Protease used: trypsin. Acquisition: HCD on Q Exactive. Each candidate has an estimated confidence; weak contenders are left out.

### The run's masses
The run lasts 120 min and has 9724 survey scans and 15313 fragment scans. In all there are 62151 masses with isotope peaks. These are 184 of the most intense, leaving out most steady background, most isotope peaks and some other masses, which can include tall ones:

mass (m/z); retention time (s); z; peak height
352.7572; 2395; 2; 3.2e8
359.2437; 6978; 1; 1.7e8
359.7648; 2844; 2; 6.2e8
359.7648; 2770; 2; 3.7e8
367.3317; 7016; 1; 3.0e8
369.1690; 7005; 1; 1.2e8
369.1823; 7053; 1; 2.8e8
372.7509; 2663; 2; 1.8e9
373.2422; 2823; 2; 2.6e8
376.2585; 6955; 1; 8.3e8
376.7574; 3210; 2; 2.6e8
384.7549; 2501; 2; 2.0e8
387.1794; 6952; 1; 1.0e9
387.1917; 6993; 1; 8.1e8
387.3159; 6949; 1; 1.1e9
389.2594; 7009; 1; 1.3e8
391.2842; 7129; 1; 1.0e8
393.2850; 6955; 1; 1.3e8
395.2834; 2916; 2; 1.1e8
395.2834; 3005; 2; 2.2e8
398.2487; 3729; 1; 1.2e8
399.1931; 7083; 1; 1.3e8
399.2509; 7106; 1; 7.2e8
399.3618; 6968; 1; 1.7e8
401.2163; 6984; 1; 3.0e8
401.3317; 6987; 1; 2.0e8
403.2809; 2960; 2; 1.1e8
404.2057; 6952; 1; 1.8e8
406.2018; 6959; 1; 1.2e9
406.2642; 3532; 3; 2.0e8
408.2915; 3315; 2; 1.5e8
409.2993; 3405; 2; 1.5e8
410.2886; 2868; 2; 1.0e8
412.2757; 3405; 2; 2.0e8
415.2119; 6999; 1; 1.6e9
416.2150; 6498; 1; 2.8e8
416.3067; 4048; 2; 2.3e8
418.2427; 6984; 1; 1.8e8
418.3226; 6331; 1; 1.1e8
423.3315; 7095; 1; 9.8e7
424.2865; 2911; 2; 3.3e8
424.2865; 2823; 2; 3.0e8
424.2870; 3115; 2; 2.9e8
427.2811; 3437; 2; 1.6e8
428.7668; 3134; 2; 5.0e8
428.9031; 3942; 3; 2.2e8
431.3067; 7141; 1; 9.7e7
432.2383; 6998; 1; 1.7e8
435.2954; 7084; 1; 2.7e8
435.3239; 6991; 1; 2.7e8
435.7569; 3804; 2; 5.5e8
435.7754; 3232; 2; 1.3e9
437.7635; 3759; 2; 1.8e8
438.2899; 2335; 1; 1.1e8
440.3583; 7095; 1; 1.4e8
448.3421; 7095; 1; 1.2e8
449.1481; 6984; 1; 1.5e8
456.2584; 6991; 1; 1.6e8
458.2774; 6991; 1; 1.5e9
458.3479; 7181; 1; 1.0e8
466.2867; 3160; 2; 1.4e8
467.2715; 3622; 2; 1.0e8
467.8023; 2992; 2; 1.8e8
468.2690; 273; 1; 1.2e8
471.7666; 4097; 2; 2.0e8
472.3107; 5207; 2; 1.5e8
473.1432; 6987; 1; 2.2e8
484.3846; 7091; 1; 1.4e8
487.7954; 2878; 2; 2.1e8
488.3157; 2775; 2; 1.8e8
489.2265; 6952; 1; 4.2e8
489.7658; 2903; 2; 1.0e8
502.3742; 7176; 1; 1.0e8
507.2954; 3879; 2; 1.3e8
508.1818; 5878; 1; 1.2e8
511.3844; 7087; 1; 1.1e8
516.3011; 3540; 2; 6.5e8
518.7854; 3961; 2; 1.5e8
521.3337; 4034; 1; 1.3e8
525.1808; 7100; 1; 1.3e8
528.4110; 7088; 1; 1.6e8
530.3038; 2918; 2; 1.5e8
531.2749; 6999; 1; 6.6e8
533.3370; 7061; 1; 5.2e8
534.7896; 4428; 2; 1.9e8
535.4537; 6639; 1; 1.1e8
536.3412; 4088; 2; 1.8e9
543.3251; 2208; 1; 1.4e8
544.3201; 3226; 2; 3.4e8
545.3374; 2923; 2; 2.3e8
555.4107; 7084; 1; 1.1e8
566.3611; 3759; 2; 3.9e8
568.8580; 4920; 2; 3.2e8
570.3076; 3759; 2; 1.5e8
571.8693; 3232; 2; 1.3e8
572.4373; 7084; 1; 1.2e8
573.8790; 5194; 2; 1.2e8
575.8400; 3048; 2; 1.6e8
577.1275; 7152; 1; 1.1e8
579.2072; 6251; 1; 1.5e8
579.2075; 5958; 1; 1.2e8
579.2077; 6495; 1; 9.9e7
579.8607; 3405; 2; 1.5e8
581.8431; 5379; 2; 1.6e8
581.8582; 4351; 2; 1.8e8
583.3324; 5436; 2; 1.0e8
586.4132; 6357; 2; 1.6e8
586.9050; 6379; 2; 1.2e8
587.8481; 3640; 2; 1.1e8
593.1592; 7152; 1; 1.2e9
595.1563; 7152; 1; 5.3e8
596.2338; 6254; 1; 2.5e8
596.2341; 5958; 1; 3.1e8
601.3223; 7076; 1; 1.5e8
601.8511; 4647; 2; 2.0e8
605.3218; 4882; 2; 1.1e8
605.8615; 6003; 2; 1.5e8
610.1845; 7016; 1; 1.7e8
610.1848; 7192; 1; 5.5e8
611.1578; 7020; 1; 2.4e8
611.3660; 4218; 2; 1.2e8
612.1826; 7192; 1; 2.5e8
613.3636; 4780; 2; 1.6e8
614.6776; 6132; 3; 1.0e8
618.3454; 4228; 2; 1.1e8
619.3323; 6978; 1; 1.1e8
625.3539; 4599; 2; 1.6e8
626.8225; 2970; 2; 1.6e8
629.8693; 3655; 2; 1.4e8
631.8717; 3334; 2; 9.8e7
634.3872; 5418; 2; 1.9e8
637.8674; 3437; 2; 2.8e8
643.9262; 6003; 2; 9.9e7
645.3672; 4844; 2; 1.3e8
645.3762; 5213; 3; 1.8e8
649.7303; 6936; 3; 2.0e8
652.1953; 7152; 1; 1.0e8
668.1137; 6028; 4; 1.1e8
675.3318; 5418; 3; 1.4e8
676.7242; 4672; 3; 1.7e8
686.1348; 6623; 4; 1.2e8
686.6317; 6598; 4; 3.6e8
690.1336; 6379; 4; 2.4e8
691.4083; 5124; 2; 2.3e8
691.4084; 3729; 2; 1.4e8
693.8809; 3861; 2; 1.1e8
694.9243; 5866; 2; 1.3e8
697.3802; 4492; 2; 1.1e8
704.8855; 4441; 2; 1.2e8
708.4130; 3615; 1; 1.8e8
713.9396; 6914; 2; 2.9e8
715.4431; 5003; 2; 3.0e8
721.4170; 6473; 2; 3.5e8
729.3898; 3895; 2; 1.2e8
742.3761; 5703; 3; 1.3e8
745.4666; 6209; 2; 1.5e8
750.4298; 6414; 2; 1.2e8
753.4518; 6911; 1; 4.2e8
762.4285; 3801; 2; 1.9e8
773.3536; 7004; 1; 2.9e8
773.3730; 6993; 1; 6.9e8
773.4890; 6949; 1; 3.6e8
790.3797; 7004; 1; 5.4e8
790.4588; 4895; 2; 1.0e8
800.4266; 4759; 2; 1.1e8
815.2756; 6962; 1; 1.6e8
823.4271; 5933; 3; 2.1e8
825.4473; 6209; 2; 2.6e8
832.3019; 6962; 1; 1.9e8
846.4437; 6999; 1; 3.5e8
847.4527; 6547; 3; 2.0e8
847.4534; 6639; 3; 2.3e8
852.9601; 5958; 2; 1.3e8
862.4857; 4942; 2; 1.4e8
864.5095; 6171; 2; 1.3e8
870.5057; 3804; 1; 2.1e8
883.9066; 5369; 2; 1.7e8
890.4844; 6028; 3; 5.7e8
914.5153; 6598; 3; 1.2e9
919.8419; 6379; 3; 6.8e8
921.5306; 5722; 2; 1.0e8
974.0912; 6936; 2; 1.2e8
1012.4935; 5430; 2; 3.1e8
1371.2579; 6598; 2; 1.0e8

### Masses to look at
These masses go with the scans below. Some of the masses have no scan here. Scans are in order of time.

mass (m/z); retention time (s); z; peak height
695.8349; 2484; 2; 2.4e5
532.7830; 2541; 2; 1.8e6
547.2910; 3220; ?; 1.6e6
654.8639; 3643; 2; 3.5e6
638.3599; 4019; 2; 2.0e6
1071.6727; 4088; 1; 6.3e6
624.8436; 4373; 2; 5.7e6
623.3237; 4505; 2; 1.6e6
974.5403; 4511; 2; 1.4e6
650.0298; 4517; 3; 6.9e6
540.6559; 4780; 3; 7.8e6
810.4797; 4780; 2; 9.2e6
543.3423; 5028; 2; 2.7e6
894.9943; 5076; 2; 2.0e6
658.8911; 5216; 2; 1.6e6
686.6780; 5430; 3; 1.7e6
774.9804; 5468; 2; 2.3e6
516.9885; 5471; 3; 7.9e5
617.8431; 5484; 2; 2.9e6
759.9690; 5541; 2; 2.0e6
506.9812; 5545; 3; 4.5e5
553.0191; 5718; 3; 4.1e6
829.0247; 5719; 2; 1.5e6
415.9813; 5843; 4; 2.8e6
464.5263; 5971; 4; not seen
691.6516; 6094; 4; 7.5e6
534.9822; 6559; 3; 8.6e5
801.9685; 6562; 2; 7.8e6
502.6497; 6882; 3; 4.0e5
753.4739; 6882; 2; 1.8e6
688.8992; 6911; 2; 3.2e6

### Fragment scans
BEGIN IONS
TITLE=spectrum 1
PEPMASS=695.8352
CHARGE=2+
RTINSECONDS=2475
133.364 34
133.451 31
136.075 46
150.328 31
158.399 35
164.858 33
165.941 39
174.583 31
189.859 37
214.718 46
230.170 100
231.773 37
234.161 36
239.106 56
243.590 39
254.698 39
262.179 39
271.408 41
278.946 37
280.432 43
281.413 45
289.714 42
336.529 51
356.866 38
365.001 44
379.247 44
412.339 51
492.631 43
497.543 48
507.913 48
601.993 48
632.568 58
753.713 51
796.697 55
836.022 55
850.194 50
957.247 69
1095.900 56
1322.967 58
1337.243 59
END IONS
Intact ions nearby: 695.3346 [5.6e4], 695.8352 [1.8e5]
Fragment annotation: nothing assigned
Suggested sequence: unidentified

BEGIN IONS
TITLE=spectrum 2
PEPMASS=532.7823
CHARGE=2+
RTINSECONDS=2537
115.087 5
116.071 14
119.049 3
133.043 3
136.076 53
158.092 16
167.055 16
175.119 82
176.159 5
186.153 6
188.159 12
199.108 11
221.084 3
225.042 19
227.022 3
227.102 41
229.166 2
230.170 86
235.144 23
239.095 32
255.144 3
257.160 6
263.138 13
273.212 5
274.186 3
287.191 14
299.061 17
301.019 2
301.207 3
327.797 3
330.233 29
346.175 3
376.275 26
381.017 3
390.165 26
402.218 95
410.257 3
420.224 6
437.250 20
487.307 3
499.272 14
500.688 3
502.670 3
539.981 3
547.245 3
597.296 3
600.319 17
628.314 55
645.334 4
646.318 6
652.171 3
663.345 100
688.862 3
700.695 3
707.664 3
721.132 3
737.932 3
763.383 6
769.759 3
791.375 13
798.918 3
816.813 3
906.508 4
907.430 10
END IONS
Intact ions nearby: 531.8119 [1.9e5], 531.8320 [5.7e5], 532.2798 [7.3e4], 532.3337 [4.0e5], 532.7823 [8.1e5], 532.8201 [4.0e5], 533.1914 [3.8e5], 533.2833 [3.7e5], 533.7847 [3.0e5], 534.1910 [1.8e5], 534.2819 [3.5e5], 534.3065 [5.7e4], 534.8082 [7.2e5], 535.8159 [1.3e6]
Fragment annotation: 663.35 is y5 | 402.22 is b2 | 230.17 is tag ion | 175.12 is y1 | 628.31 is b4 | 136.08 is Y immonium | 227.10 is internal PE | 390.17 is internal PEY | 235.14 is internal YV-CO | 437.25 is y3 | 600.32 is a4 | 158.09 is y1-NH3 | 499.27 is b3 | 287.19 is b1 | 791.38 is b5 | 263.14 is internal YV | 199.11 is internal PE-CO | 257.16 is y2-NH3 | 420.22 is y3-NH3 | 646.32 is y5-NH3 | 763.38 is a5 | 645.33 is y5-H2O | 274.19 is y2
Suggested sequence: [TMT6plex]-GDPEYVR
Chance of being right: 95%

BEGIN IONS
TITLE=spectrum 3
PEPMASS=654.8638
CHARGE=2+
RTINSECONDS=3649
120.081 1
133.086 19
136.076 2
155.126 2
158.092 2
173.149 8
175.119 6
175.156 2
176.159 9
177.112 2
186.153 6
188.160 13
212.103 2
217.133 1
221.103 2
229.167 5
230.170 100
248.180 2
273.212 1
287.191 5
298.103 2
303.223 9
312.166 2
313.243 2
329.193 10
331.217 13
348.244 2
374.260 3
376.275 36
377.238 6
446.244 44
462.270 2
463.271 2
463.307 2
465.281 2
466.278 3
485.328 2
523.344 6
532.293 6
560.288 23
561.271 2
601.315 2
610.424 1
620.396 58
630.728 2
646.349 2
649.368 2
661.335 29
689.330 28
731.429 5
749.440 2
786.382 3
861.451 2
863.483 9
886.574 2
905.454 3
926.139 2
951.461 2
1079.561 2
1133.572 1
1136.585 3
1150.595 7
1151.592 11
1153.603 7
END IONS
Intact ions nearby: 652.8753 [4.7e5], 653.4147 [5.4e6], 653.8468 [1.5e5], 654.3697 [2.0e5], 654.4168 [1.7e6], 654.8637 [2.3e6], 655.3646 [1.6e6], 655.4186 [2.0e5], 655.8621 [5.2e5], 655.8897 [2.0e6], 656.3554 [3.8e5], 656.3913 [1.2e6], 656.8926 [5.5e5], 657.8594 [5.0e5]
Fragment annotation: 230.17 is tag ion | 620.40 is y3 | 446.24 is b2 | 376.28 is y1 | 661.34 is a4 | 689.33 is b4 | 560.29 is b3 | 331.22 is b1 | 863.48 is y5 | 303.22 is a1 | 532.29 is a3 | 523.34 is y2 | 731.43 is y4-H2O | 786.38 is b5 | 749.44 is y4 | 646.35 is p-NH3++ | 120.08 is F immonium
Suggested sequence: [TMT6plex]-TDNEPFK[TMT6plex]
Chance of being right: 95%

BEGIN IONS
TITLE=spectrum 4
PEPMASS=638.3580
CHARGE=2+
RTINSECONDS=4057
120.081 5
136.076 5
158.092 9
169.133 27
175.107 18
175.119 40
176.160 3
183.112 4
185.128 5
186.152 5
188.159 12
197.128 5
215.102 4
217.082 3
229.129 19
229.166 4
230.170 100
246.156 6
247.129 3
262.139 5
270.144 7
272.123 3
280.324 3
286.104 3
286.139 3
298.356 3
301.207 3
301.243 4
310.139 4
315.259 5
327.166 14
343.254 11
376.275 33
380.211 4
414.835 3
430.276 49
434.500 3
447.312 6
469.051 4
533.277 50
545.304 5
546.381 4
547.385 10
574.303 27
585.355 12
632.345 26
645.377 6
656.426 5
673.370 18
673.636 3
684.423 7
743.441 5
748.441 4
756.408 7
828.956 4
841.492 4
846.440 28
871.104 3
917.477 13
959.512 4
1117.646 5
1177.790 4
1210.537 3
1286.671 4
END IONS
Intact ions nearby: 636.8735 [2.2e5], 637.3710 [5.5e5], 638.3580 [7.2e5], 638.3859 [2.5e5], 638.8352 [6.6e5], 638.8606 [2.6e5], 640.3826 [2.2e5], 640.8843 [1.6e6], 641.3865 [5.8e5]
Fragment annotation: 230.17 is tag ion | 533.28 is b3 | 430.28 is y4 | 175.12 is y1 | 846.44 is b6 | 632.35 is b4 | 229.13 is y2-NH3 | 917.48 is b7 | 158.09 is y1-NH3 | 246.16 is y2 | 743.44 is y7 | 545.30 is y5 | 959.51 is y9 | 286.14 is internal VDA
Suggested sequence: [TMT6plex]-STDVVDAIAR
Chance of being right: 99%

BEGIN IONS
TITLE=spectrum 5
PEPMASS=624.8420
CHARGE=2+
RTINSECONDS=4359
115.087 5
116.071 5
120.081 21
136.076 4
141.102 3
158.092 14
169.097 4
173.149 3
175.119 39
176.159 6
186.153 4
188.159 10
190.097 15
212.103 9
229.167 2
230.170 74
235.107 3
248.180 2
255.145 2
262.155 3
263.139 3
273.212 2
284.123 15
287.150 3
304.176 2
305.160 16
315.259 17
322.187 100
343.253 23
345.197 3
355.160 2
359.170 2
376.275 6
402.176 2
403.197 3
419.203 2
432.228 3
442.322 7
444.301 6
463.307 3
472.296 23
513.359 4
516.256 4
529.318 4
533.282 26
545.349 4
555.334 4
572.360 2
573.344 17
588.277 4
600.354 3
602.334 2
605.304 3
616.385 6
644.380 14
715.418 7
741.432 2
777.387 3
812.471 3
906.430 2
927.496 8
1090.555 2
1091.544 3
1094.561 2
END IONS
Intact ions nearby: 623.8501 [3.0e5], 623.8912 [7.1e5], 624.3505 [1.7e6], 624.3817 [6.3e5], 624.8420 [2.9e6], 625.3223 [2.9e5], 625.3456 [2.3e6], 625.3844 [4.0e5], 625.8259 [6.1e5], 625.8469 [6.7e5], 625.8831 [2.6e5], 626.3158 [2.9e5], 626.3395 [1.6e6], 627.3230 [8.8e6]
Fragment annotation: 322.19 is y2 | 230.17 is tag ion | 175.12 is y1 | 472.30 is b2 | 343.25 is b1 | 120.08 is F immonium | 573.34 is b3 | 315.26 is a1 | 305.16 is y2-NH3 | 284.12 is internal PAD | 158.09 is y1-NH3 | 644.38 is b4 | 927.50 is b7 | 444.30 is a2 | 616.39 is a4 | 555.33 is b3-H2O | 588.28 is y5-NH3 | 545.35 is a3 | 169.10 is internal AP | 141.10 is internal AP-CO | 605.30 is y5 | 777.39 is y7 | 812.47 is b6 | 741.43 is b5 | 419.20 is y3-H2O | 304.18 is y2-H2O | 906.43 is y8 | 355.16 is internal APAD
Suggested sequence: [TMT6plex]-LETAPADFR
Chance of being right: 99%

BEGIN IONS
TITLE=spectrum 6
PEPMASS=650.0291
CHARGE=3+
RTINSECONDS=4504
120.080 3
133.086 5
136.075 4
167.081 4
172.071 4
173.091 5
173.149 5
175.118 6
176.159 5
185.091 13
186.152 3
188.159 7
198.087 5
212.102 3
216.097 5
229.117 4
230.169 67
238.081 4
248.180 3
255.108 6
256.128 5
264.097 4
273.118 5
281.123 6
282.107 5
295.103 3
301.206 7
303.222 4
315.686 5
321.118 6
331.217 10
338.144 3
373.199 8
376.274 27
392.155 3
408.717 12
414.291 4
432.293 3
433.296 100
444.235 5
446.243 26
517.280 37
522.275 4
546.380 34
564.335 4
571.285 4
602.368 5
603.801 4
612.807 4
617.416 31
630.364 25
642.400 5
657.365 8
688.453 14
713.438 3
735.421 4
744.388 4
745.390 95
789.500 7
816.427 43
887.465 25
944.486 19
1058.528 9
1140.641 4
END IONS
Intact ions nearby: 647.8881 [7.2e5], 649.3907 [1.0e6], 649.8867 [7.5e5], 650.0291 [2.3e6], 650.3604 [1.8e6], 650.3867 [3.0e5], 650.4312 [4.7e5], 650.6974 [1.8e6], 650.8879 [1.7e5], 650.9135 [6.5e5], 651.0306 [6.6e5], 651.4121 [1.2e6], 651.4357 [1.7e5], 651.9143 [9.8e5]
Fragment annotation: 433.30 is y2 | 745.39 is b5 | 230.17 is tag ion | 816.43 is b6 | 517.28 is b3 | 546.38 is y3 | 617.42 is y4 | 376.27 is y1 | 446.24 is b2 | 630.36 is b4 | 887.47 is b7 | 944.49 is b8 | 688.45 is y5 | 331.22 is b1 | 1058.53 is b9 | 789.50 is y6 | 255.11 is internal GNT-H2O | 173.09 is internal TA | 216.10 is internal NT | 198.09 is internal NT-H2O | 273.12 is internal GNT | 602.37 is a4 | 172.07 is internal GN | 229.12 is internal LD | 303.22 is a1
Suggested sequence: [TMT6plex]-TDALDAAGNTTAAIGK[TMT6plex]
Chance of being right: 99%

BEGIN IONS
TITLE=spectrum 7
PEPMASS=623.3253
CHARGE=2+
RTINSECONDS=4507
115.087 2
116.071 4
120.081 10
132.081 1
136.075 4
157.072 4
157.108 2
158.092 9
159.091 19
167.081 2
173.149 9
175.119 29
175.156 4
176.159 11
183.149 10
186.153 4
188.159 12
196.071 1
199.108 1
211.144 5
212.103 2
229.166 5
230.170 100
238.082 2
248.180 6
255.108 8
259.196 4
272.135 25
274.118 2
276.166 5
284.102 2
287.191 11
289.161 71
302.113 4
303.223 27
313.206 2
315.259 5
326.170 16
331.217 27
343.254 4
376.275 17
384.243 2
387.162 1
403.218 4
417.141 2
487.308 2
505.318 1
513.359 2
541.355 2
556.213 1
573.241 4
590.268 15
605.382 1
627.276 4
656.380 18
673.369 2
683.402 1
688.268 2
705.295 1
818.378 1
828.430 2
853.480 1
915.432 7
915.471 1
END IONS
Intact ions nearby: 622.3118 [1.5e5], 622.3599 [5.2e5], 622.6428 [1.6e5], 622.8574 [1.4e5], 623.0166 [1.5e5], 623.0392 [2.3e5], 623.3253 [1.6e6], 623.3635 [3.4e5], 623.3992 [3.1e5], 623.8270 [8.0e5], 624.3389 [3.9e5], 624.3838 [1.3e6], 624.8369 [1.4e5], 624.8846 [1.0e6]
Fragment annotation: 230.17 is tag ion | 289.16 is y2 | 175.12 is y1 | 303.22 is a1 | 331.22 is b1 | 272.14 is y2-NH3 | 159.09 is W immonium | 656.38 is b4 | 326.17 is internal PLD | 590.27 is y4 | 183.15 is internal PL-CO | 158.09 is y1-NH3 | 915.43 is y7 | 211.14 is internal PL | 302.11 is internal DW | 573.24 is y4-NH3 | 627.28 is internal PLDWD | 541.36 is b3 | 688.27 is y5-NH3 | 274.12 is internal DW-CO | 513.36 is a3 | 417.14 is internal DWD | 157.11 is y1-H2O | 705.30 is y5 | 387.16 is y3-NH3 | 818.38 is y6
Suggested sequence: [TMT6plex]-TPLDWDNR
Chance of being right: 99%

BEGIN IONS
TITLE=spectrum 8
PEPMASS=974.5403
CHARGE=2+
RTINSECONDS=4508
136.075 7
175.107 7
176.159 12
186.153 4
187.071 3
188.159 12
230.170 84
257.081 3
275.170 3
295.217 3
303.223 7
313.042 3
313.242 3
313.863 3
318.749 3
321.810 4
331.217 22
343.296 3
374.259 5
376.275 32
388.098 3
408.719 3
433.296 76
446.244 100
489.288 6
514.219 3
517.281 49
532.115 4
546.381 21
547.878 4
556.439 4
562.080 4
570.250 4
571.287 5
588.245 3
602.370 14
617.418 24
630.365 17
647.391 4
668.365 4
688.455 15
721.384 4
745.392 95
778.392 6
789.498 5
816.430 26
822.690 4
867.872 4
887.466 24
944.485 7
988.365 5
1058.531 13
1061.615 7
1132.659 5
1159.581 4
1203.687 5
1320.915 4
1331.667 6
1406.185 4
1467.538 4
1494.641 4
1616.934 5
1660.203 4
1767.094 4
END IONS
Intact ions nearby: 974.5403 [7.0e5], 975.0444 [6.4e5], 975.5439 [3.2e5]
The same neutral mass as scan 6, at another charge and at about the same time. Shared peaks include scan 6's b8, b9, y1, y2, y3, y4, y5 and y6.
Fragment annotation: 446.24 is b2 | 745.39 is b5 | 230.17 is tag ion | 433.30 is y2 | 517.28 is b3 | 376.28 is y1 | 816.43 is b6 | 617.42 is y4 | 887.47 is b7 | 331.22 is b1 | 546.38 is y3 | 630.37 is b4 | 688.46 is y5 | 602.37 is a4 | 1058.53 is b9 | 944.49 is b8 | 303.22 is a1 | 1061.62 is y9 | 1331.67 is b12 | 489.29 is a3 | 1132.66 is y10 | 789.50 is y6 | 1203.69 is y11 | 1159.58 is b10 | 187.07 is internal DA
Suggested sequence: [TMT6plex]-TDALDAAGNTTAAIGK[TMT6plex]
Chance of being right: 99%

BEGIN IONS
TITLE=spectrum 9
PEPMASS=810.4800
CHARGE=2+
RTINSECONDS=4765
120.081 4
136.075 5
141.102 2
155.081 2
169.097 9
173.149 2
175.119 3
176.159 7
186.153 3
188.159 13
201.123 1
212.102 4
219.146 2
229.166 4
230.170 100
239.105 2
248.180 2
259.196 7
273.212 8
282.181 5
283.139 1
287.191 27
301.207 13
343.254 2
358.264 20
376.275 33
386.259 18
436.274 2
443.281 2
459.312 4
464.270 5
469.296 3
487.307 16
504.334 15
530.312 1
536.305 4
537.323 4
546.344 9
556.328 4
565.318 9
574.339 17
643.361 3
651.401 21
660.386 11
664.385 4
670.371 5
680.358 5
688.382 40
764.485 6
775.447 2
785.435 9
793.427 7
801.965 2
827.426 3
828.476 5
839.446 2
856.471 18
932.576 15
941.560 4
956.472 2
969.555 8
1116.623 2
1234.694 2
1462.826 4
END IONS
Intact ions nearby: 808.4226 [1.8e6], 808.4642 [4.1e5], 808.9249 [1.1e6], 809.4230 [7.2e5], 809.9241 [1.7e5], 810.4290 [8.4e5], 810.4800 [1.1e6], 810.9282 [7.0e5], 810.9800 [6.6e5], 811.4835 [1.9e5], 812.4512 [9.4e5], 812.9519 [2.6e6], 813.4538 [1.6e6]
Fragment annotation: 230.17 is tag ion | 688.38 is b5 | 376.28 is y1 | 287.19 is b1 | 651.40 is y3 | 358.26 is a2 | 856.47 is b7 | 386.26 is b2 | 574.34 is b4 | 487.31 is b3 | 932.58 is y6 | 504.33 is y2 | 660.39 is a5 | 785.44 is b6 | 169.10 is internal PA | 546.34 is a4 | 969.56 is b8 | 259.20 is a1 | 764.49 is y4 | 828.48 is a7 | 670.37 is b5-H2O | 282.18 is internal PAI | 212.10 is internal NP | 459.31 is a3 | 556.33 is b4-H2O | 941.56 is a8 | 120.08 is F immonium | 469.30 is b3-H2O | 839.45 is b7-NH3 | 1234.69 is y9 | 1116.62 is b9 | 141.10 is internal PA-CO | 801.97 is p-NH3++ | 283.14 is internal NPA | 201.12 is internal VT
Suggested sequence: [TMT6plex]-GVTSNPAIFQK[TMT6plex]
Chance of being right: 99%

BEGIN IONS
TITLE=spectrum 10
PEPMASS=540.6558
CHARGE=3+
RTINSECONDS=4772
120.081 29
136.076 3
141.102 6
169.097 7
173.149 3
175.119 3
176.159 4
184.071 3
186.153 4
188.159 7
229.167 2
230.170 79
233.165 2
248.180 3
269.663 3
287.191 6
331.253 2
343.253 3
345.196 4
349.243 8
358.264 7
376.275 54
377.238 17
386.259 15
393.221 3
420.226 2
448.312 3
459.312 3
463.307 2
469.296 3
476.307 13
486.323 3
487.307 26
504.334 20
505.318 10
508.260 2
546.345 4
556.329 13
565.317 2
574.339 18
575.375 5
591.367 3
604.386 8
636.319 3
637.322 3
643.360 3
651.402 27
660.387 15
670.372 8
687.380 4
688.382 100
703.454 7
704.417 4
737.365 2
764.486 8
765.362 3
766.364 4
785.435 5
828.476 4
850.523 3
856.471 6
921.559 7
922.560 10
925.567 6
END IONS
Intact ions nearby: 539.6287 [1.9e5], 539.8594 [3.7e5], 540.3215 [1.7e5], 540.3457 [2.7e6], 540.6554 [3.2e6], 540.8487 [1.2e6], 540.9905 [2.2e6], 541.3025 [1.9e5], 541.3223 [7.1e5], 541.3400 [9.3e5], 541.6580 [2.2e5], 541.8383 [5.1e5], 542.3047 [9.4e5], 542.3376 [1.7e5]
The same neutral mass as scan 9, in a different charge state and at about the same time. The peaks in common include scan 9's b4, b5, b6, b7, y1, y2, y3 and y4.
Fragment annotation: 688.38 is b5 | 230.17 is tag ion | 376.28 is y1 | 120.08 is F immonium | 651.40 is y3 | 487.31 is b3 | 504.33 is y2 | 574.34 is b4 | 660.39 is a5 | 386.26 is b2 | 556.33 is b4-H2O | 670.37 is b5-H2O | 764.49 is y4 | 358.26 is a2 | 169.10 is internal PA | 287.19 is b1 | 856.47 is b7 | 141.10 is internal PA-CO | 785.44 is b6 | 828.48 is a7 | 546.35 is a4 | 469.30 is b3-H2O | 486.32 is y2-H2O | 459.31 is a3
Suggested sequence: [TMT6plex]-GVTSNPAIFQK[TMT6plex]
Chance of being right: 99%

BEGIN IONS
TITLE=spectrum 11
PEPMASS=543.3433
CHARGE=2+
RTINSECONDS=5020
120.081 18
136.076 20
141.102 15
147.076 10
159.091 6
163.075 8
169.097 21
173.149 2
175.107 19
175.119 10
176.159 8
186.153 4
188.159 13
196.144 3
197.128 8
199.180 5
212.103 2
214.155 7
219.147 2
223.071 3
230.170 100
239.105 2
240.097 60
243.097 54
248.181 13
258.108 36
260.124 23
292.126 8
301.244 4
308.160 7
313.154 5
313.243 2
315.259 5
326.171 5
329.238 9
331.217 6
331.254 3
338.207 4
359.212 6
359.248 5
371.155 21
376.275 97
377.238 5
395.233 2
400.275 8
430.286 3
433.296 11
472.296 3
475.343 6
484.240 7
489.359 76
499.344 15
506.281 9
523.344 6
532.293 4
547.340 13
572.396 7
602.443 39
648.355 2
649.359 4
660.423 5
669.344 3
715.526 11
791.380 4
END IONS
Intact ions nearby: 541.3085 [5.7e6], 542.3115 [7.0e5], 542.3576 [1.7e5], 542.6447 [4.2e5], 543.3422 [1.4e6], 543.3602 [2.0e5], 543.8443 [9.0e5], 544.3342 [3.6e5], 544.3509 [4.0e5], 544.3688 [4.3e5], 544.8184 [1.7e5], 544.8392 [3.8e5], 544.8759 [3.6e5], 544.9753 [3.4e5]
Fragment annotation: 230.17 is tag ion | 376.28 is y1 | 489.36 is y2 | 243.10 is b2 | 602.44 is y3 | 371.16 is b3 | 715.53 is y4 | 484.24 is b4 | 359.25 is y1-NH3
Suggested sequence: [Acetyl]-AEQLILK[TMT6plex]
Chance of being right: 98%

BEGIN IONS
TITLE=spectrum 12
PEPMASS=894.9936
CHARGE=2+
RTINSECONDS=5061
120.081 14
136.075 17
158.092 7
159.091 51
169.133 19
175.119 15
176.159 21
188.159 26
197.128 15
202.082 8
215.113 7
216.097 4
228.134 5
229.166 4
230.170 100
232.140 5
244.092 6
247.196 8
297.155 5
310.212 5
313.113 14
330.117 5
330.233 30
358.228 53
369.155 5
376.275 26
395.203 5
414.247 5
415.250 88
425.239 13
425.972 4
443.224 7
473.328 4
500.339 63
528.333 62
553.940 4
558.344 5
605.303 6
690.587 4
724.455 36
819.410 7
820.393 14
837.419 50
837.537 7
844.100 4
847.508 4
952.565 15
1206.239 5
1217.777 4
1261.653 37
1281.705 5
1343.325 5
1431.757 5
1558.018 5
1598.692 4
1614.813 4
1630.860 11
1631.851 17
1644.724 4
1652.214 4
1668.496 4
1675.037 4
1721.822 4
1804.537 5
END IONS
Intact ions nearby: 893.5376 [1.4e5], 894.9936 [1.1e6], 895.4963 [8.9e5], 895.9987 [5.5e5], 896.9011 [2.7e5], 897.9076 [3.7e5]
Fragment annotation: 230.17 is tag ion | 415.25 is b2 | 500.34 is a3 | 528.33 is b3 | 358.23 is b1 | 837.42 is y7 | 1261.65 is y11 | 724.46 is b5 | 330.23 is a1 | 169.13 is internal PV-CO | 136.08 is Y immonium | 175.12 is y1 | 197.13 is internal PV | 952.57 is b7 | 820.39 is y7-NH3 | 425.24 is internal PVID | 202.08 is internal SN | 215.11 is y2-NH3 | 158.09 is y1-NH3 | 819.41 is y7-H2O | 837.54 is b6 | 443.22 is internal QSNL | 244.09 is internal DQ | 605.30 is y5-NH3 | 228.13 is internal NL | 1431.76 is y13 | 310.21 is internal LPV | 232.14 is y2 | 1281.71 is b10 | 395.20 is y3 | 216.10 is internal QS
Suggested sequence: [TMT6plex]-QGLPVIDQSNLYGR
Chance of being right: 99%

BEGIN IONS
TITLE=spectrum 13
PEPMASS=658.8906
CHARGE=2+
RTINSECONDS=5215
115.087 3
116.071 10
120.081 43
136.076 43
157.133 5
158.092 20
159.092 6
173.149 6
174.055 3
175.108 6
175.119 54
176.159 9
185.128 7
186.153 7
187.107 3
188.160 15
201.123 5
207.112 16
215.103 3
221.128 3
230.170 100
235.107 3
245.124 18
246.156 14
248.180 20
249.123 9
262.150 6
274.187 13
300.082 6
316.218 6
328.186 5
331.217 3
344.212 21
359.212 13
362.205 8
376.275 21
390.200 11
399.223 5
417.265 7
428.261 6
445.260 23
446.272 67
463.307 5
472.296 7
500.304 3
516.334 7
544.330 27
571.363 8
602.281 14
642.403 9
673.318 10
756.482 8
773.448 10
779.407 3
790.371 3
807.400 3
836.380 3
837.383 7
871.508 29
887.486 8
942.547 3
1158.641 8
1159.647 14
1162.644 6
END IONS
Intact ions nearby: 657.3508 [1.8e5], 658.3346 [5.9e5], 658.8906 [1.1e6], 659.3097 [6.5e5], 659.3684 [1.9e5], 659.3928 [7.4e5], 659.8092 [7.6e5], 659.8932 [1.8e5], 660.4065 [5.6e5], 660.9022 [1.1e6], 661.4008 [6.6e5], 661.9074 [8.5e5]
Fragment annotation: 230.17 is tag ion | 446.27 is y4 | 175.12 is y1 | 871.51 is b6 | 544.33 is b3 | 445.26 is b2 | 344.21 is b1 | 158.09 is y1-NH3 | 245.12 is y2-NH3 | 773.45 is y7 | 756.48 is b5 | 417.27 is a2 | 516.33 is a3 | 428.26 is y4-H2O | 262.15 is y2 | 316.22 is a1 | 328.19 is internal LVD | 399.22 is internal LVDA | 942.55 is b7
Suggested sequence: [TMT6plex]-NTVLVDALSR
Chance of being right: 99%

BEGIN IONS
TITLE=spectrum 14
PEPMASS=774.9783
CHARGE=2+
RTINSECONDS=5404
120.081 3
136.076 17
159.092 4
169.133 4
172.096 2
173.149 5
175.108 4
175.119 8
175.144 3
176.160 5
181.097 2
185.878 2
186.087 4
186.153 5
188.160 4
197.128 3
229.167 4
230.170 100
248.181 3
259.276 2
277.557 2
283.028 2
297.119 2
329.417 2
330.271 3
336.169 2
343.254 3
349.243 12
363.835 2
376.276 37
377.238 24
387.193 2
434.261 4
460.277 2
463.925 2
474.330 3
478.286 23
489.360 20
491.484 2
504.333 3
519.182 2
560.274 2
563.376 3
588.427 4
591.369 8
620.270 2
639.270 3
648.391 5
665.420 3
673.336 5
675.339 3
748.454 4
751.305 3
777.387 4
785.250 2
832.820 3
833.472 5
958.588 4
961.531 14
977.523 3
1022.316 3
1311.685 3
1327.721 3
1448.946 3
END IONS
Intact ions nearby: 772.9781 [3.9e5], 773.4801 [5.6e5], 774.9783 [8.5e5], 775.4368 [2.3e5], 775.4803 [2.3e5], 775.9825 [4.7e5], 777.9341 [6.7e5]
Fragment annotation: 230.17 is tag ion | 376.28 is y1 | 377.24 is b1 | 478.29 is b2 | 489.36 is y2 | 961.53 is b7 | 349.24 is a1 | 591.37 is b3 | 833.47 is b6 | 648.39 is b4 | 588.43 is y3 | 958.59 is y7 | 563.38 is a3 | 120.08 is F immonium | 460.28 is b2-H2O
Suggested sequence: [TMT6plex]-FTLGQGQVIK[TMT6plex]
Chance of being right: 99%

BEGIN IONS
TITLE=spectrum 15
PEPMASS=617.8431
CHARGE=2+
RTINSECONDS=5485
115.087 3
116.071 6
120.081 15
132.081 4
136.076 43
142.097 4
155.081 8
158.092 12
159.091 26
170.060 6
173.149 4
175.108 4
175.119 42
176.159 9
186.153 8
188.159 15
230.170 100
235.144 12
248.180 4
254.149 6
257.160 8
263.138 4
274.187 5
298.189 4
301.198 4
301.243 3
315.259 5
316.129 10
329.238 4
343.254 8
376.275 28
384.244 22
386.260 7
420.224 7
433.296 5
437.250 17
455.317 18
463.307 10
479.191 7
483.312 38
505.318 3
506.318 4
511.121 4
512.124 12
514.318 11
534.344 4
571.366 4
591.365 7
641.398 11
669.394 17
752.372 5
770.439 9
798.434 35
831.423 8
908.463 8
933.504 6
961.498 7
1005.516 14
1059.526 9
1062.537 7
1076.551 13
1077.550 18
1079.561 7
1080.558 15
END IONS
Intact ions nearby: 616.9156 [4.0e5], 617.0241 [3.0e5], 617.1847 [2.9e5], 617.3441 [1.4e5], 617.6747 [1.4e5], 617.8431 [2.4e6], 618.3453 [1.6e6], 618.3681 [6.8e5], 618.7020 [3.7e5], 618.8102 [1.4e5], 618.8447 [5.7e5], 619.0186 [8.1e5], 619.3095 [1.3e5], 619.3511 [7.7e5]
Fragment annotation: 230.17 is tag ion | 136.08 is Y immonium | 175.12 is y1 | 483.31 is b3 | 798.43 is b5 | 159.09 is W immonium | 384.24 is b2 | 455.32 is a3 | 437.25 is y3 | 669.39 is b4 | 158.09 is y1-NH3 | 641.40 is a4 | 770.44 is a5 | 257.16 is y2-NH3 | 908.46 is y7 | 479.19 is internal WEY | 961.50 is b6 | 420.22 is y3-NH3 | 933.50 is a6 | 752.37 is y5 | 274.19 is y2
Suggested sequence: [TMT6plex]-PGVWEYVR
Chance of being right: 99%

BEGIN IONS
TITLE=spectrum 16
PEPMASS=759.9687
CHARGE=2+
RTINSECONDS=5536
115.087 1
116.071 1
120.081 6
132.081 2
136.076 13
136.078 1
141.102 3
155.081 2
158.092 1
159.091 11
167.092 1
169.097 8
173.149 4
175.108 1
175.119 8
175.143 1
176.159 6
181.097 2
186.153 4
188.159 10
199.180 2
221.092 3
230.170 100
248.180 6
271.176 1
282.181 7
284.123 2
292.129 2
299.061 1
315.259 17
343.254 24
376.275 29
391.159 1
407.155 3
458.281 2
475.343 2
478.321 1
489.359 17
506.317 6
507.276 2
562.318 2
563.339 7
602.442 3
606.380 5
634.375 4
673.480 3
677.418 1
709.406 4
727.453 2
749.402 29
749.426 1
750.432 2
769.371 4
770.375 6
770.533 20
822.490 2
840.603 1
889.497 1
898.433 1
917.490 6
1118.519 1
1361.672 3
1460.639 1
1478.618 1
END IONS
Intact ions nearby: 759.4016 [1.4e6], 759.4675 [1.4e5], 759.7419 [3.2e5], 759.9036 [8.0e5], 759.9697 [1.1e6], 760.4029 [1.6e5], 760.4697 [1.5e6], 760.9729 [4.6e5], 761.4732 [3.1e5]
Fragment annotation: 230.17 is tag ion | 376.28 is y1 | 749.40 is b5 | 343.25 is b1 | 770.53 is y5 | 315.26 is a1 | 489.36 is y2 | 136.08 is Y immonium | 169.10 is internal PA | 563.34 is b3 | 282.18 is internal PAI | 506.32 is b2 | 917.49 is b7 | 606.38 is a4 | 634.38 is b4 | 407.16 is internal YGAD | 141.10 is internal PA-CO | 602.44 is y3 | 221.09 is internal YG | 673.48 is y4 | 292.13 is internal YGA | 284.12 is internal ADP | 478.32 is a2 | 889.50 is a7
Suggested sequence: [TMT6plex]-LYGADPAIIK[TMT6plex]
Chance of being right: 99%

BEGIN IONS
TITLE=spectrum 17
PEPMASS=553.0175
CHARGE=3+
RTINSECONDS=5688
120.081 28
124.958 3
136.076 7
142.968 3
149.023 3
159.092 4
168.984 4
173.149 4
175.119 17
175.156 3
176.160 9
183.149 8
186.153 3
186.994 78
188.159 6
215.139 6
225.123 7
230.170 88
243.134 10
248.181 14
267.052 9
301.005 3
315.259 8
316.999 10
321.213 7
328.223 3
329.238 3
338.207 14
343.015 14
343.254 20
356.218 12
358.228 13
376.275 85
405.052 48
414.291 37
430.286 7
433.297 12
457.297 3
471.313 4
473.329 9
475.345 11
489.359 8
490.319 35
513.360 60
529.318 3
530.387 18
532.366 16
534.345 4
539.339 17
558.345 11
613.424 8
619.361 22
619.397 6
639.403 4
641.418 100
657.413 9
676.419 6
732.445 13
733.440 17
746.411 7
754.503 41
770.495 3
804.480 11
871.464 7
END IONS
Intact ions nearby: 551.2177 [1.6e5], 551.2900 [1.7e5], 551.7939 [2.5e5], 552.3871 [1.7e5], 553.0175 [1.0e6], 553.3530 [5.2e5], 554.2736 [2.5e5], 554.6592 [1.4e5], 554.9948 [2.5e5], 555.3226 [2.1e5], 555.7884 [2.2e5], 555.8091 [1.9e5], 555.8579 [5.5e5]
Fragment annotation: 641.42 is b4 | 230.17 is tag ion | 376.28 is y1 | 513.36 is b3 | 754.50 is b5 | 414.29 is b2 | 343.25 is b1 | 733.44 is y6 | 532.37 is y3 | 475.35 is y2 | 804.48 is y7 | 315.26 is a1 | 613.42 is a4 | 676.42 is y5 | 619.40 is y4
Suggested sequence: [TMT6plex]-LAVQLVAGGSGVK[TMT6plex]
Chance of being right: 99%

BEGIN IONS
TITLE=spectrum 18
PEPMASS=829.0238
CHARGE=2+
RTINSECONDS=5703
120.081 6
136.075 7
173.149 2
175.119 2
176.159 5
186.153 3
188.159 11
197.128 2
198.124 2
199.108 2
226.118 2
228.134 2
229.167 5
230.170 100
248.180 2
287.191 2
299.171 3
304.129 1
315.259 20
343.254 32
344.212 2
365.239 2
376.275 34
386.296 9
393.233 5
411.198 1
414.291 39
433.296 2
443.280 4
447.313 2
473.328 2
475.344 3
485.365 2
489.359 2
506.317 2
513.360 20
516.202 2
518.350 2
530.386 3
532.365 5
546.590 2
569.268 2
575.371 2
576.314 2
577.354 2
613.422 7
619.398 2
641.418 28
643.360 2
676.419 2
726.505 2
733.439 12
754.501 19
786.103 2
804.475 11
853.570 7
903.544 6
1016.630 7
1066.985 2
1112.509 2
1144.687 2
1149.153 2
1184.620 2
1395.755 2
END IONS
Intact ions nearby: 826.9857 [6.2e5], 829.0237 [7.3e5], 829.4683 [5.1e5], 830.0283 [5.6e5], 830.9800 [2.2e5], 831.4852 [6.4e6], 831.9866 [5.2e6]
Same neutral mass as scan 17, in a different charge state and at about the same time. Shared peaks include scan 17's b5, y1, y2, y3, y4, y5, y6 and y7.
Fragment annotation: 230.17 is tag ion | 414.29 is b2 | 376.28 is y1 | 343.25 is b1 | 641.42 is b4 | 513.36 is b3 | 315.26 is a1 | 754.50 is b5 | 733.44 is y6 | 804.48 is y7 | 386.30 is a2 | 853.57 is b6 | 1016.63 is y9 | 613.42 is a4 | 903.54 is y8 | 532.37 is y3 | 299.17 is internal AVQ | 475.34 is y2 | 485.37 is a3 | 676.42 is y5 | 726.51 is a5 | 1144.69 is y10 | 619.40 is y4 | 228.13 is internal VQ
Suggested sequence: [TMT6plex]-LAVQLVAGGSGVK[TMT6plex]
Chance of being right: 99%

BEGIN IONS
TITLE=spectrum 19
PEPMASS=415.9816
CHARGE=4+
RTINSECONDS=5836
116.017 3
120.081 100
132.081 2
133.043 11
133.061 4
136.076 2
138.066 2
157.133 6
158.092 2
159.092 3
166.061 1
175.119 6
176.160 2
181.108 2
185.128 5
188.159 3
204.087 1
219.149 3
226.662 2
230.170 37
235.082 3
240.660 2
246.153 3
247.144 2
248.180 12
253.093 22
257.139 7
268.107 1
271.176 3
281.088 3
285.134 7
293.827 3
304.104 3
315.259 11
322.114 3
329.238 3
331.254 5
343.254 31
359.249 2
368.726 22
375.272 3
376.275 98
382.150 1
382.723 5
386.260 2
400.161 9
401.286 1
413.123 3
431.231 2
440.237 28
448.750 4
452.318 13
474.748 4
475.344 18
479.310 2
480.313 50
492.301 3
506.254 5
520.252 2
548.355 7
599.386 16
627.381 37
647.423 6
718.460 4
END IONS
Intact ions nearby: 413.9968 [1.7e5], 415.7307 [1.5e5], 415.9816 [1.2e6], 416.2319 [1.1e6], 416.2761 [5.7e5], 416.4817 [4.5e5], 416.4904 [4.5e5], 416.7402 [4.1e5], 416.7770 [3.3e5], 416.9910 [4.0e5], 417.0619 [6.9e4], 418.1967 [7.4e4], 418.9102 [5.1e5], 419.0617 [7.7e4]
Fragment annotation: 120.08 is F immonium | 376.28 is y1 | 480.31 is b2 | 230.17 is tag ion | 627.38 is b3 | 343.25 is b1 | 440.24 is b5++ | 253.09 is internal HD | 475.34 is y2 | 599.39 is a3 | 452.32 is a2 | 315.26 is a1 | 133.04 is C(cam) immonium | 400.16 is internal FHD | 257.14 is internal HF-CO | 285.13 is internal HF | 382.72 is b4++ | 413.12 is internal HDC[Carbamidomethyl] | 293.83 is b5+++ | 219.15 is internal FV-CO | 431.23 is b5-H2O++ | 247.14 is internal FV | 359.25 is y1-NH3 | 240.66 is b2++ | 520.25 is b6++
Suggested sequence: [TMT6plex]-LHFHDC[Carbamidomethyl]FVK[TMT6plex]
Chance of being right: 99%

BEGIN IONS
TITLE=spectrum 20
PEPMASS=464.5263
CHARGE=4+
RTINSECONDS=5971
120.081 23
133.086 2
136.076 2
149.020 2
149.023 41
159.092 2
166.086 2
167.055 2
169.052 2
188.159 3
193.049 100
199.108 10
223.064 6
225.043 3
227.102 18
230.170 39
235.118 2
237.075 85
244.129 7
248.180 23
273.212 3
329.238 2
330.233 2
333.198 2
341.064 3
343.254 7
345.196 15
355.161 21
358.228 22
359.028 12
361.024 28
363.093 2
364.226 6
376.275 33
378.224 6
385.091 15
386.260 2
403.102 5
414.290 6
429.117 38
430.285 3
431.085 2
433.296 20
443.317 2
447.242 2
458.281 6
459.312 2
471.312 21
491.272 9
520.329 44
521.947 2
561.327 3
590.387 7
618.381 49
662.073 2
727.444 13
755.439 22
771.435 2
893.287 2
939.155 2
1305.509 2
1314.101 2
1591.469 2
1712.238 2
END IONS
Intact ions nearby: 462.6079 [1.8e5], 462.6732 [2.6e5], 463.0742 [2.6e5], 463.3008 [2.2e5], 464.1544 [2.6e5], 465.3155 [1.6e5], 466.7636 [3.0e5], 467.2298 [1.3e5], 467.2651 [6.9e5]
Fragment annotation: 618.38 is b3 | 520.33 is y3 | 230.17 is tag ion | 376.28 is y1 | 120.08 is F immonium | 358.23 is b1 | 755.44 is b4 | 471.31 is b2 | 355.16 is internal PEQ | 433.30 is y2 | 727.44 is a4 | 491.27 is b6++ | 590.39 is a3 | 378.22 is b4++ | 330.23 is a1 | 443.32 is a2
Suggested sequence: [TMT6plex]-QLFHPEQLISGK[TMT6plex]
Chance of being right: 99%

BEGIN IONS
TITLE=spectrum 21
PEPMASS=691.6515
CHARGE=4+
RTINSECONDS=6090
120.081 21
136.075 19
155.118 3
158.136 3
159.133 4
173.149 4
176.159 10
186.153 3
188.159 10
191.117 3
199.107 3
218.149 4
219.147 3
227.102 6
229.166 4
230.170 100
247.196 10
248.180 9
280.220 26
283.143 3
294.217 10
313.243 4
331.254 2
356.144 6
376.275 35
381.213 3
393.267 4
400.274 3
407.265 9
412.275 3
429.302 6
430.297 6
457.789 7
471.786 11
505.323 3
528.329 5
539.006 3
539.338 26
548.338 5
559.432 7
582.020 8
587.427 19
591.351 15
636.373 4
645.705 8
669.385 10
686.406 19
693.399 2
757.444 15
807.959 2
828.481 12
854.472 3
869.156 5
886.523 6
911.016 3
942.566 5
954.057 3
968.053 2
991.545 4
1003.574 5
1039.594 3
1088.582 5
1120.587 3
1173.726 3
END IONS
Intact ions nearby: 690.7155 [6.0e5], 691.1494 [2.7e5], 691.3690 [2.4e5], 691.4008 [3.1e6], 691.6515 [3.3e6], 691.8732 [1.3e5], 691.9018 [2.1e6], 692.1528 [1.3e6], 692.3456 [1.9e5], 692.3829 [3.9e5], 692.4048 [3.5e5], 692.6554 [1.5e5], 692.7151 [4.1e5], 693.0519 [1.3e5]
Fragment annotation: 230.17 is tag ion | 376.28 is y1 | 539.34 is y2 | 120.08 is F immonium | 587.43 is b1 | 136.08 is Y immonium | 686.41 is y3 | 757.44 is y4 | 591.35 is b9+++ | 828.48 is y5 | 471.79 is b4++ | 669.39 is b11+++ | 294.22 is b1++ | 407.27 is b3++ | 645.71 is b10+++ | 559.43 is a1 | 356.14 is internal PEE | 886.52 is b9++ | 227.10 is internal PE | 942.57 is b4 | 528.33 is b5++ | 548.34 is b8+++ | 1088.58 is y14++ | 1003.57 is b11++ | 991.55 is y6 | 505.32 is b7+++ | 199.11 is internal PE-CO | 911.02 is y11++ | 1120.59 is y7 | 854.47 is y10++ | 968.05 is b10++
Suggested sequence: [TMT6plex]-K[TMT6plex]PEEITK[TMT6plex]EEYAAFYK[TMT6plex] at M+1
Chance of being right: 99%

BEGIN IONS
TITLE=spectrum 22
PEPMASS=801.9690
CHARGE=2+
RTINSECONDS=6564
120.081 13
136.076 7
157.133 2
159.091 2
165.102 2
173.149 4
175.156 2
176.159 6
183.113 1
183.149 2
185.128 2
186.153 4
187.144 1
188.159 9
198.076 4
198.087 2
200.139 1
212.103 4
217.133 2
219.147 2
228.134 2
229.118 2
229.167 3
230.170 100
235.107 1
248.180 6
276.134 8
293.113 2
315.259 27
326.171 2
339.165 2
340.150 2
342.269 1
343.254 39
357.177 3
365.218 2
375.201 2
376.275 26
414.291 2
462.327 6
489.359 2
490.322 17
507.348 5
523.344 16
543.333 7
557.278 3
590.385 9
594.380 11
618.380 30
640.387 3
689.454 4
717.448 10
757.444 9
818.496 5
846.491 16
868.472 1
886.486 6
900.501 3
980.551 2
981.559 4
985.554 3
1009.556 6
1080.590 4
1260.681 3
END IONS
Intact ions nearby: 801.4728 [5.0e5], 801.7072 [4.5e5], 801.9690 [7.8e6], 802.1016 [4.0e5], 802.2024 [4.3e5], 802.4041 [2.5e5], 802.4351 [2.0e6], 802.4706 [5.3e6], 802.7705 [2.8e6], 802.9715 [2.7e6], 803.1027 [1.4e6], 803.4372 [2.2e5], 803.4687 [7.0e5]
Fragment annotation: 230.17 is tag ion | 343.25 is b1 | 618.38 is b3 | 315.26 is a1 | 376.28 is y1 | 490.32 is b2 | 846.49 is b5 | 523.34 is y2 | 120.08 is F immonium | 594.38 is y3 | 717.45 is b4 | 590.39 is a3 | 757.44 is y4 | 276.13 is internal FQ | 136.08 is Y immonium | 1009.56 is b6 | 462.33 is a2 | 886.49 is y5 | 818.50 is a5 | 689.45 is a4 | 1080.59 is b7 | 981.56 is a6 | 985.55 is y6 | 1260.68 is y8 | 357.18 is internal QVE | 339.17 is internal QVE-H2O | 375.20 is internal FQV | 229.12 is internal VE | 228.13 is internal QV | 293.11 is internal EY | 235.11 is internal YA | 868.47 is y5-H2O | 200.14 is internal QV-CO
Suggested sequence: [TMT6plex]-LFQVEYAFK[TMT6plex]
Chance of being right: 99%

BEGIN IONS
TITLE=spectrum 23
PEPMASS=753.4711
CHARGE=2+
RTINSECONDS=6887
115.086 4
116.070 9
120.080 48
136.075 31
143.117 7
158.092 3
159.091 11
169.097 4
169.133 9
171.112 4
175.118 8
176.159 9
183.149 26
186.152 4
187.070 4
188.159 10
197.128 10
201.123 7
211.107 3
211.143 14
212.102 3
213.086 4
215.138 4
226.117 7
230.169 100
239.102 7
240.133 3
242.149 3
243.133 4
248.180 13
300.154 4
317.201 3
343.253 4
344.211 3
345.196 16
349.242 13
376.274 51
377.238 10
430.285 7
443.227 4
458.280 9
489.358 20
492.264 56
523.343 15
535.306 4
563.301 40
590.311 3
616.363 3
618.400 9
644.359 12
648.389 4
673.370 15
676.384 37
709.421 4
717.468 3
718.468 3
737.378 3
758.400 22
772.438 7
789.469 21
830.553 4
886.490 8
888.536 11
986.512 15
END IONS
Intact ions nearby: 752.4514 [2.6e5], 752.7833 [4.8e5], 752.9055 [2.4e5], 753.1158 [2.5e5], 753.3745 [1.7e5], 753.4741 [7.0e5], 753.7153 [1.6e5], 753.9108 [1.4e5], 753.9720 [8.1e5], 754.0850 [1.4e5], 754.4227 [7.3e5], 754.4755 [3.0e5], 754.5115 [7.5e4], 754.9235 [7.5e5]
Fragment annotation: 230.17 is tag ion | 492.26 is b2 | 376.27 is y1 | 120.08 is F immonium | 563.30 is b3 | 676.38 is b4 | 789.47 is b5 | 489.36 is y2 | 349.24 is a1 | 888.54 is b6 | 377.24 is b1 | 618.40 is y3 | 648.39 is a4 | 535.31 is a3 | 300.15 is internal DAL | 215.14 is internal EL-CO | 830.55 is y5 | 187.07 is internal DA | 243.13 is internal EL | 717.47 is y4
Suggested sequence: [TMT6plex]-FDALLVELK[TMT6plex]
Chance of being right: 99%

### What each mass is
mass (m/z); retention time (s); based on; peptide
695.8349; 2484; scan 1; not assigned
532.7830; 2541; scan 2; [TMT6plex]-GDPEYVR
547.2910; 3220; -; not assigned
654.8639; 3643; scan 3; [TMT6plex]-TDNEPFK[TMT6plex]
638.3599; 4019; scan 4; [TMT6plex]-STDVVDAIAR
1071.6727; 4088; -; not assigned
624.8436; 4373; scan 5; [TMT6plex]-LETAPADFR
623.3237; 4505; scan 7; [TMT6plex]-TPLDWDNR
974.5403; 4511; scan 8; [TMT6plex]-TDALDAAGNTTAAIGK[TMT6plex]
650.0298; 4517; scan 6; [TMT6plex]-TDALDAAGNTTAAIGK[TMT6plex]
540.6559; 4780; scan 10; [TMT6plex]-GVTSNPAIFQK[TMT6plex]
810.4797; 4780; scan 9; [TMT6plex]-GVTSNPAIFQK[TMT6plex]
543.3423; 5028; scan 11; [Acetyl]-AEQLILK[TMT6plex]
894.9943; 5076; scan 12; [TMT6plex]-QGLPVIDQSNLYGR
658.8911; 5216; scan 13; [TMT6plex]-NTVLVDALSR
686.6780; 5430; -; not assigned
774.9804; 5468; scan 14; [TMT6plex]-FTLGQGQVIK[TMT6plex]
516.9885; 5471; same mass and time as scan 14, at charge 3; [TMT6plex]-FTLGQGQVIK[TMT6plex]
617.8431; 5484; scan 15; [TMT6plex]-PGVWEYVR
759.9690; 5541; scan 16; [TMT6plex]-LYGADPAIIK[TMT6plex]
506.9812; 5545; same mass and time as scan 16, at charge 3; [TMT6plex]-LYGADPAIIK[TMT6plex]
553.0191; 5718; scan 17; [TMT6plex]-LAVQLVAGGSGVK[TMT6plex]
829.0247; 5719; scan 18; [TMT6plex]-LAVQLVAGGSGVK[TMT6plex]
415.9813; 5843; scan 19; [TMT6plex]-LHFHDC[Carbamidomethyl]FVK[TMT6plex]
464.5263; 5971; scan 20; [TMT6plex]-QLFHPEQLISGK[TMT6plex]
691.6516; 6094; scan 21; [TMT6plex]-K[TMT6plex]PEEITK[TMT6plex]EEYAAFYK[TMT6plex] at M+1
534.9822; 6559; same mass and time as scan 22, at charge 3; [TMT6plex]-LFQVEYAFK[TMT6plex]
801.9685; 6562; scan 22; [TMT6plex]-LFQVEYAFK[TMT6plex]
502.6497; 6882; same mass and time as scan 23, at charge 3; [TMT6plex]-FDALLVELK[TMT6plex]
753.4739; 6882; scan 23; [TMT6plex]-FDALLVELK[TMT6plex]
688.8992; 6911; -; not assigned